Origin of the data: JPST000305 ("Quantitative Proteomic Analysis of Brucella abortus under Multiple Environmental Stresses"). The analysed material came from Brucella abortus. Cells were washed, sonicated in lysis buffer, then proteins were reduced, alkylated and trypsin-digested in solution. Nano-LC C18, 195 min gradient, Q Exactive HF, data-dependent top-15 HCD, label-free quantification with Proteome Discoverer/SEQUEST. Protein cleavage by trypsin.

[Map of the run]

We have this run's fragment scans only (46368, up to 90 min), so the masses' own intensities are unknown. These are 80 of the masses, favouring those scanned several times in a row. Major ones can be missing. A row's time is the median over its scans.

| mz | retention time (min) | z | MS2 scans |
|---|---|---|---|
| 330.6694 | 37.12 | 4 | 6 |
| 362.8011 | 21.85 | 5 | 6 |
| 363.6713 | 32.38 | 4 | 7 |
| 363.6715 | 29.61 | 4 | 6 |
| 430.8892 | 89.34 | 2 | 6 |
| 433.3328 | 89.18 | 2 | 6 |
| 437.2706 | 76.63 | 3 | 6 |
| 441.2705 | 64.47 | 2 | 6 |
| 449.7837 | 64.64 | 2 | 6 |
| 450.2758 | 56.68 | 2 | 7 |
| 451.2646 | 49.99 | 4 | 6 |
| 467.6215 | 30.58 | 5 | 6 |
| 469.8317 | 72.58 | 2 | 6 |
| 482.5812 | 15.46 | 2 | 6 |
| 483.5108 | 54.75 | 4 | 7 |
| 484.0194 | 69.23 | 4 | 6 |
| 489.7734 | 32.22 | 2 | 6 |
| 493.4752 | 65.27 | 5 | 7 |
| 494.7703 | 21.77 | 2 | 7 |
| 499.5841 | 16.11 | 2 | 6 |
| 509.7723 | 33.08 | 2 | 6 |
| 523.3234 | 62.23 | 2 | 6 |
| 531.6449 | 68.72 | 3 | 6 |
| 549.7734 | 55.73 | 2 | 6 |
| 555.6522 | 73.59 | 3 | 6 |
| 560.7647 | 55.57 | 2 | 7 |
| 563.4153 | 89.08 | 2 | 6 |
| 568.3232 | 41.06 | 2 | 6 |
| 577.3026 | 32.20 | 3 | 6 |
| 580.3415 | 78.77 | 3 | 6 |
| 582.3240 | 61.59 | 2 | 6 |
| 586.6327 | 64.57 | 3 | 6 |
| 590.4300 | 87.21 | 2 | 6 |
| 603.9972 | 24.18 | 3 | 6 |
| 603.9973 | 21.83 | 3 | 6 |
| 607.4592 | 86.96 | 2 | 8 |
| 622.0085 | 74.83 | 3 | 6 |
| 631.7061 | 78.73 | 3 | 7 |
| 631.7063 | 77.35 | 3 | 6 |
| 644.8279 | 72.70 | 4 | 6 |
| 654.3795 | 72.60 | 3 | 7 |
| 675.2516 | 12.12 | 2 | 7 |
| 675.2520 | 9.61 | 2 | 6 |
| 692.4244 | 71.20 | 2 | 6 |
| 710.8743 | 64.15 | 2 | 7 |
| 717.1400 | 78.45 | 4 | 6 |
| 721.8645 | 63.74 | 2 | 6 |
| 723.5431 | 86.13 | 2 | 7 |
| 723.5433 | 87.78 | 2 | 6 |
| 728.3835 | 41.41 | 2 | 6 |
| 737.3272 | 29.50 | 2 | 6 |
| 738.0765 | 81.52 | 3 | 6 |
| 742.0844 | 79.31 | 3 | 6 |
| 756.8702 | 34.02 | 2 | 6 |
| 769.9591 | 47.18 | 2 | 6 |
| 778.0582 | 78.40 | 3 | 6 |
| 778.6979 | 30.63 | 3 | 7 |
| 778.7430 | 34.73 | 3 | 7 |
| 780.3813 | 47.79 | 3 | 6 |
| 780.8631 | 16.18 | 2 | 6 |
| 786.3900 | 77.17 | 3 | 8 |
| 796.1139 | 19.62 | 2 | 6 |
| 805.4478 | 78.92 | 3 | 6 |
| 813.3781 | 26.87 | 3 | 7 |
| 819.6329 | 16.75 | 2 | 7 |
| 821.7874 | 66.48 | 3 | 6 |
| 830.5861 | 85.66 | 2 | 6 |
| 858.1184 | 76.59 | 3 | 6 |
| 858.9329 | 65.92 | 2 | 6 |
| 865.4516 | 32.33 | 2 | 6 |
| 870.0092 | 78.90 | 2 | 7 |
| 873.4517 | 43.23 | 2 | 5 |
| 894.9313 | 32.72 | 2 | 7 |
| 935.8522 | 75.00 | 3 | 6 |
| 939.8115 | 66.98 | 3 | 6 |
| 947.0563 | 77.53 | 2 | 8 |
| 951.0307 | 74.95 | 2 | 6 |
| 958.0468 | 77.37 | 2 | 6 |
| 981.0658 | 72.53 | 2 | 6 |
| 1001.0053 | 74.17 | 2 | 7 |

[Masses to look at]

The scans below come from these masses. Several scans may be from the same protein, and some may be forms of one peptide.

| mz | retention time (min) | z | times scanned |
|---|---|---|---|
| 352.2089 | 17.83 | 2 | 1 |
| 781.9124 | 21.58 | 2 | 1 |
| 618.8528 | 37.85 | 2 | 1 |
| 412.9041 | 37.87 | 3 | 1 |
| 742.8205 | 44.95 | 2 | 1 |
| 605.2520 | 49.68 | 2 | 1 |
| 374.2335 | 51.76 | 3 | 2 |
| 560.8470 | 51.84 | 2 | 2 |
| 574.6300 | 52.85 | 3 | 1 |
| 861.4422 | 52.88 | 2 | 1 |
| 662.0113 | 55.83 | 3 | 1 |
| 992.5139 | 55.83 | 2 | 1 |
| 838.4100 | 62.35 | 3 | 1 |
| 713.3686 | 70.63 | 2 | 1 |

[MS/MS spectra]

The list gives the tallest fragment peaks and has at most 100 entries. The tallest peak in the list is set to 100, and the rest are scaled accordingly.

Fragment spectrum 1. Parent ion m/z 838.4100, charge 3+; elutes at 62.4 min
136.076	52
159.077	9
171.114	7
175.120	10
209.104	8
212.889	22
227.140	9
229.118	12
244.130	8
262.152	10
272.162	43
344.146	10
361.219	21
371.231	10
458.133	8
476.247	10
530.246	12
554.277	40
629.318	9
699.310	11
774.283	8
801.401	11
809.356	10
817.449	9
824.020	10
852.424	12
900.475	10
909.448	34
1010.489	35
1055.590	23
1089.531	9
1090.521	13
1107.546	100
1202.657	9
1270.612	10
Peak identities:
175.120,y1 +R
262.152,y2 +S
361.219,y3 +V
476.247,y4 +D
852.424,y7 +YNV
909.448,y8 +G
1010.489,y9 +T
1107.546,y10 +P
554.277,y10^2
1270.612,y11 +Y
159.077,b2 +SA
272.162,b3 +L
371.231,b4 +V
801.401,b8
900.475,b9 +V
1089.531,y10-18
1090.521,y10-17
229.118,int VE
344.146,int DVE
136.076,Y immonium
Best match: SALVSDVEVVEDYPTGYNVDVSR [very high, 99%]
Source protein: Cyclic beta 1-2 glucan synthetase (BruAb1_0108, Q57FR0)

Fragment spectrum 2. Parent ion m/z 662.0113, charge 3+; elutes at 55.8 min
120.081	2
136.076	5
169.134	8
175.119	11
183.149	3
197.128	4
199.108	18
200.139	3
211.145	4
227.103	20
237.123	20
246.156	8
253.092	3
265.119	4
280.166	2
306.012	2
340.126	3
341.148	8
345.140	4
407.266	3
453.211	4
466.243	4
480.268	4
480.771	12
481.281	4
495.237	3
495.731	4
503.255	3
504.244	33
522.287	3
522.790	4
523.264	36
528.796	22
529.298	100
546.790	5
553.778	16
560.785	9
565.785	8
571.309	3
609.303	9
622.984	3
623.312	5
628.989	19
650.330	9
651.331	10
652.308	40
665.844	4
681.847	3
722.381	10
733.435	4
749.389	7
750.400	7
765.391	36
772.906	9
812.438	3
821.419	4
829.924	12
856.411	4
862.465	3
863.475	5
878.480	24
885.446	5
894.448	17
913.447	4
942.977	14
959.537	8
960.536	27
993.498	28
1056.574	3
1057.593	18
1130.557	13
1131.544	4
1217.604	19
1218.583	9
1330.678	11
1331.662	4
Peak identities:
175.119,y1 +R
246.156,y2 +A
466.243,y4 +GY
523.264,y5 +G
652.308,y6 +E
765.391,y7 +L
878.480,y8 +L
993.498,y9 +D
1130.557,y10 +H
565.785,y10^2
1217.604,y11 +S
609.303,y11^2
1330.678,y12 +L
665.844,y12^2
722.381,y13^2 +L
772.906,y14^2 +T
829.924,y15^2 +N
894.448,y16^2 +E
942.977,y17^2 +P
628.989,y17^3
197.128,b2 +VP
553.778,b10^2
821.419,y15-17^2
885.446,y16-18^2
750.400,b7-17
169.134,a2
199.108,int PE-28
227.103,int PE
253.092,int HD
340.126,int SHD
341.148,int PEN
345.140,int ENT
453.211,int LSHD
136.076,Y immonium
Best match: VPENTLLSHDLLEGGYAR [very high, 99%]
Source protein: Cyclic beta 1-2 glucan synthetase (BruAb1_0108, Q57FR0)

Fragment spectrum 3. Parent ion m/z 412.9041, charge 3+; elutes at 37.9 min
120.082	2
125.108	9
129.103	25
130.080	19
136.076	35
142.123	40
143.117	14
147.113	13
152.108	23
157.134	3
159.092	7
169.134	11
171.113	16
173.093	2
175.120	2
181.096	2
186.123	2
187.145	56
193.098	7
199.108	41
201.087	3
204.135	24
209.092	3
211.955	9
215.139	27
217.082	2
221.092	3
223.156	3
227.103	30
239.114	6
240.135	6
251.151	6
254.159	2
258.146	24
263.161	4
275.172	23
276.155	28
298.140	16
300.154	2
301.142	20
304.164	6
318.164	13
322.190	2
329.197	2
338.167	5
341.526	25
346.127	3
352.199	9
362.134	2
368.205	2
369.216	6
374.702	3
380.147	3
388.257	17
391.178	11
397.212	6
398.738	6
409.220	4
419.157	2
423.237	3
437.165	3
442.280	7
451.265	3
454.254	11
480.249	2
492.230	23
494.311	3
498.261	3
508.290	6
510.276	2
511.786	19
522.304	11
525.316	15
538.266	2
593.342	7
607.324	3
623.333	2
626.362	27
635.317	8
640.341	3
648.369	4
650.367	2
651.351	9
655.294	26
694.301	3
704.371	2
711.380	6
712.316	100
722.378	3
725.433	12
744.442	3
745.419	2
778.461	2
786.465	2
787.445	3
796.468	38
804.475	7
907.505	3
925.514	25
Peak identities:
147.113,y1 +K
204.135,y2 +G
275.172,y3 +A
388.257,y4 +L
525.316,y5 +H
263.161,y5^2
626.362,y6 +T
725.433,y7 +V
796.468,y8 +A
398.738,y8^2
925.514,y9 +E
511.786,y10^2 +P
341.526,y10^3
215.139,b2 +LT
129.103,y1-18
186.123,y2-18
258.146,y3-17
508.290,y5-17
778.461,y8-18
907.505,y9-18
454.254,y9-18^2
187.145,a2
298.140,int PEA
300.154,int EAV
322.190,int HLA
352.199,int THL
397.212,int PEAV
409.220,int AVTH
423.237,int THLA
451.265,int VTHL
635.317,int PEAVTH
Best match: LTPEAVTHLAGK [very high, 99%]
Source protein: Cyclic beta 1-2 glucan synthetase (BruAb1_0108, Q57FR0)

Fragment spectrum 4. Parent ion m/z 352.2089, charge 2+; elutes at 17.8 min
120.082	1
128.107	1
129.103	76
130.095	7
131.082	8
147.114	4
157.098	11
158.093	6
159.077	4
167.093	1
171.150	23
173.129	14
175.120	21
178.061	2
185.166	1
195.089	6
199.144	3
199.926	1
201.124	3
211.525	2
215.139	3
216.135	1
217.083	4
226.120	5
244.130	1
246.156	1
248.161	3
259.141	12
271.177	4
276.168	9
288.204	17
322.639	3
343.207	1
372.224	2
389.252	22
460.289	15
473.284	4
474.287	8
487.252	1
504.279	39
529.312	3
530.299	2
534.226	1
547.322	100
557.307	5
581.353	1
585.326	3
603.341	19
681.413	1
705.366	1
Peak identities:
175.120,y1 +R
276.168,y2 +T
389.252,y3 +I
460.289,y4 +A
547.322,y5 +S
157.098,b2 +GV
244.130,b3 +S
158.093,y1-17
259.141,y2-17
372.224,y3-17
529.312,y5-18
530.299,y5-17
226.120,b3-18
129.103,a2
216.135,a3
343.207,precursor-18^2
131.082,int SA-28
159.077,int SA
215.139,int IT
Best match: GVSAITR [very high, 99%]
Source protein: Cyclic beta 1-2 glucan synthetase (BruAb1_0108, Q57FR0)

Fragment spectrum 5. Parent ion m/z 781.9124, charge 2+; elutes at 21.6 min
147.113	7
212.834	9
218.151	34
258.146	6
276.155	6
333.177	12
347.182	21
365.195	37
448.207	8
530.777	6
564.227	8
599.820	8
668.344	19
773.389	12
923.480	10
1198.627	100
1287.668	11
Peak identities:
147.113,y1 +K
276.155,y2 +E
1198.627,y10
599.820,y10^2
668.344,y11^2 +H
365.195,b3 +LNH
1287.668,b11
258.146,y2-18
347.182,b3-18
773.389,precursor-17^2
Best match: LNHPMNRPVIDEK [high, 90%]
Source protein: Cyclic beta 1-2 glucan synthetase (BruAb1_0108, Q57FR0)

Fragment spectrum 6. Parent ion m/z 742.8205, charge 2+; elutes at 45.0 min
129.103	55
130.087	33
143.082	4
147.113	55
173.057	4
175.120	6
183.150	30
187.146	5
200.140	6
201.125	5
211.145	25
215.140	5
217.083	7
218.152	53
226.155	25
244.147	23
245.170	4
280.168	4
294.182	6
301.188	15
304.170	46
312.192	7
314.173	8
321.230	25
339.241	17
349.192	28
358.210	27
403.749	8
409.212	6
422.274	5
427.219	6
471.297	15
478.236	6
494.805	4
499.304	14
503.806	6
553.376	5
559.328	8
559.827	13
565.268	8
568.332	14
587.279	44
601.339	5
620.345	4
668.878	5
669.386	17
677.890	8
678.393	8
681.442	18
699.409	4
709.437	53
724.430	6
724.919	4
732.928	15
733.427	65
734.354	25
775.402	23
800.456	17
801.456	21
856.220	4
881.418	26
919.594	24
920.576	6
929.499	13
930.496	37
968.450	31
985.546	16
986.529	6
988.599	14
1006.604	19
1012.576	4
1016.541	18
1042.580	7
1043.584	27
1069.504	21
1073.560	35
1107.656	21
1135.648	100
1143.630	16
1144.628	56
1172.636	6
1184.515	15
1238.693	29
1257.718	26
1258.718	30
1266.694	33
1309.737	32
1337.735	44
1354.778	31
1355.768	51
Peak identities:
175.120,y1 +R
587.279,y5
734.354,y6 +F
881.418,y7 +F
968.450,y8 +S
1069.504,y9 +T
1184.515,y10 +D
173.057,b2 +GD
Best match: GDQDTSFFPADER [high, 90%]
Source protein: Cyclic beta 1-2 glucan synthetase (BruAb1_0108, Q57FR0)
Likely interfering peptide: KPLTIETVEIGGPK (2+, m/z 741.43): y1 147.113, b2 226.155, y3 301.188, b3 339.241, y4 358.210, y5 471.297, b5 553.376, y7 699.409, y8 800.456, y9 929.499, y10 1042.580, y11 1143.630

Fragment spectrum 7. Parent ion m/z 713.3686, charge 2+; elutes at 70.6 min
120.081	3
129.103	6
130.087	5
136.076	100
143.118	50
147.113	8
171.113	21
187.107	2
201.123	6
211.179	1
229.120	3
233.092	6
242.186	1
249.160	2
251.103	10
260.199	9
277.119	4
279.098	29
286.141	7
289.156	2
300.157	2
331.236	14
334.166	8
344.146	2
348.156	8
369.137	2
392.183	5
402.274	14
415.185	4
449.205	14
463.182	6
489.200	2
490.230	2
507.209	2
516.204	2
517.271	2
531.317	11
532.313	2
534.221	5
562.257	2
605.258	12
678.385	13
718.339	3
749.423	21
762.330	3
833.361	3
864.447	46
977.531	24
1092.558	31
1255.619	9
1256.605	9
Peak identities:
147.113,y1 +K
260.199,y2 +L
331.236,y3 +A
402.274,y4 +A
531.317,y5 +E
678.385,y6 +F
749.423,y7 +A
864.447,y8 +D
977.531,y9 +I
1092.558,y10 +D
1255.619,y11 +Y
171.113,b2 +GL
449.205,b4 +YD
129.103,y1-18
130.087,y1-17
242.186,y2-18
143.118,a2
201.123,int DI-28
229.120,int DI
251.103,int YD-28
277.119,int FE
279.098,int YD
300.157,int IDA
344.146,int DID
348.156,int AFE
392.183,int LYD
415.185,int DIDA
463.182,int DAFE
507.209,int YDID
120.081,F immonium
136.076,Y immonium
Best match: GLYDIDAFEAALK [very high, 99%]
Source protein: Cyclic beta 1-2 glucan synthetase (BruAb1_0108, Q57FR0)

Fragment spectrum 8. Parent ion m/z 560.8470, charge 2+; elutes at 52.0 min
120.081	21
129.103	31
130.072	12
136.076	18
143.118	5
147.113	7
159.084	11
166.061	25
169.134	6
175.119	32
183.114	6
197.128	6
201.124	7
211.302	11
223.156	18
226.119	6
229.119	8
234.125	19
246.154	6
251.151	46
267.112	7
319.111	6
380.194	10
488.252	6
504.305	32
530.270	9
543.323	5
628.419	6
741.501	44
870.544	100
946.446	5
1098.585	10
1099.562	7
Peak identities:
175.119,y1 +R
628.419,y5
741.501,y6 +L
870.544,y7 +E
504.305,y8^2 +H
251.151,b2 +LH
380.194,b3 +E
223.156,a2
267.112,int HE
Best match: LHELNLLLR [very high, 99%]
Source protein: Cyclic beta 1-2 glucan synthetase (BruAb1_0108, Q57FR0)

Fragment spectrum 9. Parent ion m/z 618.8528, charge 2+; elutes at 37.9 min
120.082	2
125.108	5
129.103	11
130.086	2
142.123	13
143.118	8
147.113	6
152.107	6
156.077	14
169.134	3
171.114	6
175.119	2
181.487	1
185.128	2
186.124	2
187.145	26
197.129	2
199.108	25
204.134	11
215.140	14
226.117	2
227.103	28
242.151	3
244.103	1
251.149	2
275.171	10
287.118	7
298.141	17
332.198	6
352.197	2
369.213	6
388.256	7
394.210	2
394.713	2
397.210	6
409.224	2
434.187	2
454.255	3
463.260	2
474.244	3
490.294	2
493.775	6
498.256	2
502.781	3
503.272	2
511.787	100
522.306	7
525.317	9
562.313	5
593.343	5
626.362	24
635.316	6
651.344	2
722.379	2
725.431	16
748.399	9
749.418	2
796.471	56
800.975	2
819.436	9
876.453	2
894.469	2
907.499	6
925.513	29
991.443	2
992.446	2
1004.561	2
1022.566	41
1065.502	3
Same neutral mass as scan 3, at another charge and at about the same time. The peaks in common include that scan's y3, y4, y5, y6, y7, y8, y9 and y10^2.
Peak identities:
147.113,y1 +K
204.134,y2 +G
275.171,y3 +A
388.256,y4 +L
525.317,y5 +H
626.362,y6 +T
725.431,y7 +V
796.471,y8 +A
925.513,y9 +E
463.260,y9^2
1022.566,y10 +P
511.787,y10^2
562.313,y11^2 +T
215.140,b2 +LT
129.103,y1-18
130.086,y1-17
186.124,y2-18
907.499,y9-18
454.255,y9-18^2
1004.561,y10-18
502.781,y10-18^2
503.272,y10-17^2
197.129,b2-18
187.145,a2
143.118,int AV-28
171.114,int AV
185.128,int LA
199.108,int TP
227.103,int PE
242.151,int LAG
251.149,int HL
298.141,int PEA
352.197,int THL
397.210,int PEAV
409.224,int AVTH
498.256,int PEAVT
635.316,int PEAVTH
Best match: LTPEAVTHLAGK [very high, 99%]
Source protein: Cyclic beta 1-2 glucan synthetase (BruAb1_0108, Q57FR0)

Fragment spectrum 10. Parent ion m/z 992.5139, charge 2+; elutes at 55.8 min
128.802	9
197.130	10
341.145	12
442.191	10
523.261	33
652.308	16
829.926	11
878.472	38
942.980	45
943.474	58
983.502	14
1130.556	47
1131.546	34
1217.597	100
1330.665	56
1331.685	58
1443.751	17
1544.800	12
Same neutral mass as scan 2, at another charge and at about the same time. Shared peaks include scan 2's y5, y6, y8, y10, y11, y12, y15^2 and y17^2.
Peak identities:
523.261,y5
652.308,y6 +E
878.472,y8 +LL
1130.556,y10 +HD
1217.597,y11 +S
1330.665,y12 +L
1443.751,y13 +L
1544.800,y14 +T
829.926,y15^2 +N
942.980,y17^2 +PE
197.130,b2 +VP
983.502,precursor-18^2
341.145,int PEN
442.191,int PENT
943.474,y17^2 isotope
Best match: VPENTLLSHDLLEGGYAR [very high, 99%]
Source protein: Cyclic beta 1-2 glucan synthetase (BruAb1_0108, Q57FR0)

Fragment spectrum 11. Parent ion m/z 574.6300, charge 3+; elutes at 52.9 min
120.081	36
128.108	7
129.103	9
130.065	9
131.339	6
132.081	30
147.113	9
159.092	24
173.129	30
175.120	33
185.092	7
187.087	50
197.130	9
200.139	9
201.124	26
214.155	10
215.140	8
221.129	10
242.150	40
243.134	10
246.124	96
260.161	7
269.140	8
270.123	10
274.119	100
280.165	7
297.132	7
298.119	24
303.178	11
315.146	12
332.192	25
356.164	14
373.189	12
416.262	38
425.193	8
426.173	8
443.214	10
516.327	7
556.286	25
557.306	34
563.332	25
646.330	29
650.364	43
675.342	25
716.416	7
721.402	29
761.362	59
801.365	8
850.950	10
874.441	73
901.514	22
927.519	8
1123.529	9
Peak identities:
175.120,y1 +R
303.178,y2 +Q
416.262,y3 +L
563.332,y4 +F
650.364,y5 +S
721.402,y6 +A
201.124,b2 +VT
280.165,b3-18
173.129,a2
120.081,F immonium
Best match: VTPSLTTGDEASFLQR [very high, 99%]
Source protein: Cyclic beta 1-2 glucan synthetase (BruAb1_0108, Q57FR0)

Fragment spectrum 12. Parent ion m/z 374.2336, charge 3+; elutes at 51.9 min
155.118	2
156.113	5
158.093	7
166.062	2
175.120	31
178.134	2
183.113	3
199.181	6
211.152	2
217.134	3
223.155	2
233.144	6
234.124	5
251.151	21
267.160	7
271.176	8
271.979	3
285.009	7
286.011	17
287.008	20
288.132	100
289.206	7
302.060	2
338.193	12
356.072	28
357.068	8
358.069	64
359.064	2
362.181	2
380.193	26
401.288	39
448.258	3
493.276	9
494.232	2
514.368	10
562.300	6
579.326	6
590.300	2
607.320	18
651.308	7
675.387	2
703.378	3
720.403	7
The same neutral mass as scan 8, at another charge and at about the same time. The peaks in common include that scan's b2, b3 and y1.
Peak identities:
175.120,y1 +R
401.288,y3 +LL
514.368,y4 +L
251.151,b2 +LH
380.193,b3 +E
493.276,b4 +L
607.320,b5 +N
720.403,b6 +L
158.093,y1-17
271.176,y2-17
233.144,b2-18
362.181,b3-18
590.300,b5-17
703.378,b6-17
223.155,a2
579.326,a5
Best match: LHELNLLLR [very high, 99%]
Source protein: Cyclic beta 1-2 glucan synthetase (BruAb1_0108, Q57FR0)

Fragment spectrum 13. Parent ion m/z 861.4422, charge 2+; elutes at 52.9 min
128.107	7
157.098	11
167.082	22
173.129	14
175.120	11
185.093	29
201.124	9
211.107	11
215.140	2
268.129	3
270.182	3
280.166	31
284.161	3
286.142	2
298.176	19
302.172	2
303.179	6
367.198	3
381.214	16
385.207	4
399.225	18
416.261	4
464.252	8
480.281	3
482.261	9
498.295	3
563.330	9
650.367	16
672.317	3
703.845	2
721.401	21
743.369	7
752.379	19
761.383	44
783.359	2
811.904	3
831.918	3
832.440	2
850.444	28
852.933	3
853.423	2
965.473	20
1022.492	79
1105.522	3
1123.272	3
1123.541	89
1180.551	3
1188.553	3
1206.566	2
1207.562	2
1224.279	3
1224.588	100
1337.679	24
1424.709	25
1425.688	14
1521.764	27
The same neutral mass as scan 11, in a different charge state and at about the same time. Shared peaks include that scan's b2, y1, y2, y3, y4, y5 and y6.
Peak identities:
175.120,y1 +R
303.179,y2 +Q
416.261,y3 +L
563.330,y4 +F
650.367,y5 +S
721.401,y6 +A
850.444,y7 +E
965.473,y8 +D
1022.492,y9 +G
1123.541,y10 +T
1224.588,y11 +T
1337.679,y12 +L
1424.709,y13 +S
1521.764,y14 +P
761.383,y14^2
811.904,y15^2 +T
201.124,b2 +VT
298.176,b3 +P
385.207,b4 +S
498.295,b5 +L
832.440,y7-18
1105.522,y10-18
1206.566,y11-18
1207.562,y11-17
703.845,y13-18^2
752.379,y14-18^2
280.166,b3-18
367.198,b4-18
480.281,b5-18
173.129,a2
270.182,a3
852.933,precursor-17^2
157.098,int PS-28
167.082,int PS-18
185.093,int PS
215.140,int LT
268.129,int TPS-18
284.161,int SLT-18
286.142,int TPS
302.172,int SLT
399.225,int TPSL
Best match: VTPSLTTGDEASFLQR [very high, 99%]
Source protein: Cyclic beta 1-2 glucan synthetase (BruAb1_0108, Q57FR0)

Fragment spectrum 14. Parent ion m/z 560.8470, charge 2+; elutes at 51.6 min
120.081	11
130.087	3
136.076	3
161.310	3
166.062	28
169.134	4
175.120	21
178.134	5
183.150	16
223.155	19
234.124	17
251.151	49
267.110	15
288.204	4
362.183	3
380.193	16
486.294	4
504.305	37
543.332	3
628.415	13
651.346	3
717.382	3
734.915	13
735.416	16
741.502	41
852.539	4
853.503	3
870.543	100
Same precursor as scan 8 and at about the same time. The peaks in common include scan 8's b2, b3, y1, y5, y6, y7 and y8^2.
Peak identities:
175.120,y1 +R
288.204,y2 +L
628.415,y5 +NLL
741.502,y6 +L
870.543,y7 +E
504.305,y8^2 +H
251.151,b2 +LH
380.193,b3 +E
852.539,y7-18
362.183,b3-18
223.155,a2
267.110,int HE
Best match: LHELNLLLR [very high, 99%]
Source protein: Cyclic beta 1-2 glucan synthetase (BruAb1_0108, Q57FR0)

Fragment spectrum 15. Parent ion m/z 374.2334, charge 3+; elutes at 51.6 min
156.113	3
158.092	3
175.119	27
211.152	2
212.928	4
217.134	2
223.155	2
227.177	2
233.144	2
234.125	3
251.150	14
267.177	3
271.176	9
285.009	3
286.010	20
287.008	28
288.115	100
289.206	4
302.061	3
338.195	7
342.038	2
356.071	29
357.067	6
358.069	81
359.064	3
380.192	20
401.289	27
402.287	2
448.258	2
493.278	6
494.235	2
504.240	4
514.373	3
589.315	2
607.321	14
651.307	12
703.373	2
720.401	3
The same precursor as scan 12 and at about the same time. Shared peaks include that scan's b2, b3, b4, b5, b6, y1, y3 and y4.
Peak identities:
175.119,y1 +R
401.289,y3 +LL
514.373,y4 +L
251.150,b2 +LH
380.192,b3 +E
493.278,b4 +L
607.321,b5 +N
720.401,b6 +L
158.092,y1-17
271.176,y2-17
233.144,b2-18
589.315,b5-18
703.373,b6-17
223.155,a2
494.235,int HELN
Best match: LHELNLLLR [very high, 99%]
Source protein: Cyclic beta 1-2 glucan synthetase (BruAb1_0108, Q57FR0)

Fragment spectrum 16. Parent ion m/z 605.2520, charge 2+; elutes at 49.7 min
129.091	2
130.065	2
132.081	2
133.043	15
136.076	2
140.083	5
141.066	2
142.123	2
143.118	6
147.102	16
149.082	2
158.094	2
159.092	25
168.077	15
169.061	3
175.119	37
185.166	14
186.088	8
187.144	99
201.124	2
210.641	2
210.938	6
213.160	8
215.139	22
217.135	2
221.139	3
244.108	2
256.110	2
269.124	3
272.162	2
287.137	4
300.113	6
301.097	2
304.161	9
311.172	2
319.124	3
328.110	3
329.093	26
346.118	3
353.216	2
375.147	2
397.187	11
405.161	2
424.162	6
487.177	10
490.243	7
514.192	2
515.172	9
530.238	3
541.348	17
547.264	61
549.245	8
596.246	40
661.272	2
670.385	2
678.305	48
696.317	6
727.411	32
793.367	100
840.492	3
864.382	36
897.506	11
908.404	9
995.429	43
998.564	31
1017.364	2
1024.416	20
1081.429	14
Peak identities:
175.119,y1 +R
304.161,y2 +E
490.243,y3 +W
547.264,y4 +G
678.305,y5 +M
864.382,y6 +W
1024.416,y7 +C[Carbamidomethyl]
1081.429,y8 +G
186.088,b2 +QG
346.118,b3 +C[Carbamidomethyl]
287.137,y2-17
530.238,y4-17
661.272,y5-17
168.077,b2-18
169.061,b2-17
328.110,b3-18
329.093,b3-17
514.192,b4-18
515.172,b4-17
1017.364,b8-18
158.094,a2
596.246,precursor-18^2
244.108,int GW
375.147,int WMG
133.043,C(cam) immonium
159.092,W immonium
Best match: QGC[Carbamidomethyl]WMGWER [very high, 99%]
Source protein: Cyclic beta 1-2 glucan synthetase (BruAb1_0108, Q57FR0)
Likely interfering peptide: LVTGIGEPLVGR (2+, m/z 605.86): b2 213.160, y5 541.348, y6 670.385, y7 727.411, y8 840.492, y10 998.564

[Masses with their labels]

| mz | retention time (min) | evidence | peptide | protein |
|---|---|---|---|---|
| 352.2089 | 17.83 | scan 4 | GVSAITR | Cyclic beta 1-2 glucan synthetase (Q57FR0) |
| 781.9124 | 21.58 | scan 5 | LNHPMNRPVIDEK | Cyclic beta 1-2 glucan synthetase (Q57FR0) |
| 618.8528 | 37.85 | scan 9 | LTPEAVTHLAGK | Cyclic beta 1-2 glucan synthetase (Q57FR0) |
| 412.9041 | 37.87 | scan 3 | LTPEAVTHLAGK | Cyclic beta 1-2 glucan synthetase (Q57FR0) |
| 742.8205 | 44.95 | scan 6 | GDQDTSFFPADER | Cyclic beta 1-2 glucan synthetase (Q57FR0) |
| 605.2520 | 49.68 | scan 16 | QGC[Carbamidomethyl]WMGWER | Cyclic beta 1-2 glucan synthetase (Q57FR0) |
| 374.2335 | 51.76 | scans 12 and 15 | LHELNLLLR | Cyclic beta 1-2 glucan synthetase (Q57FR0) |
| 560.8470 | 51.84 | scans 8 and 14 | LHELNLLLR | Cyclic beta 1-2 glucan synthetase (Q57FR0) |
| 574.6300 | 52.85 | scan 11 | VTPSLTTGDEASFLQR | Cyclic beta 1-2 glucan synthetase (Q57FR0) |
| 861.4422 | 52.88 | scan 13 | VTPSLTTGDEASFLQR | Cyclic beta 1-2 glucan synthetase (Q57FR0) |
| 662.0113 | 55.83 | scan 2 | VPENTLLSHDLLEGGYAR | Cyclic beta 1-2 glucan synthetase (Q57FR0) |
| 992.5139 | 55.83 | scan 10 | VPENTLLSHDLLEGGYAR | Cyclic beta 1-2 glucan synthetase (Q57FR0) |
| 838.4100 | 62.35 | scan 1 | SALVSDVEVVEDYPTGYNVDVSR | Cyclic beta 1-2 glucan synthetase (Q57FR0) |
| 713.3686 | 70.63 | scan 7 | GLYDIDAFEAALK | Cyclic beta 1-2 glucan synthetase (Q57FR0) |

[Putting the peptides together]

- Scans 1, 2, 3, 4, 5, 6, 7, 8, 9, 10, 11, 12, 13, 14, 15 and 16: 10 peptides of Cyclic beta 1-2 glucan synthetase (BruAb1_0108, Q57FR0). These scans cover residues 589-597, 602-623, 640-664, 679-694, 726-738, 741-781 and 802-808 of its 2867 residues.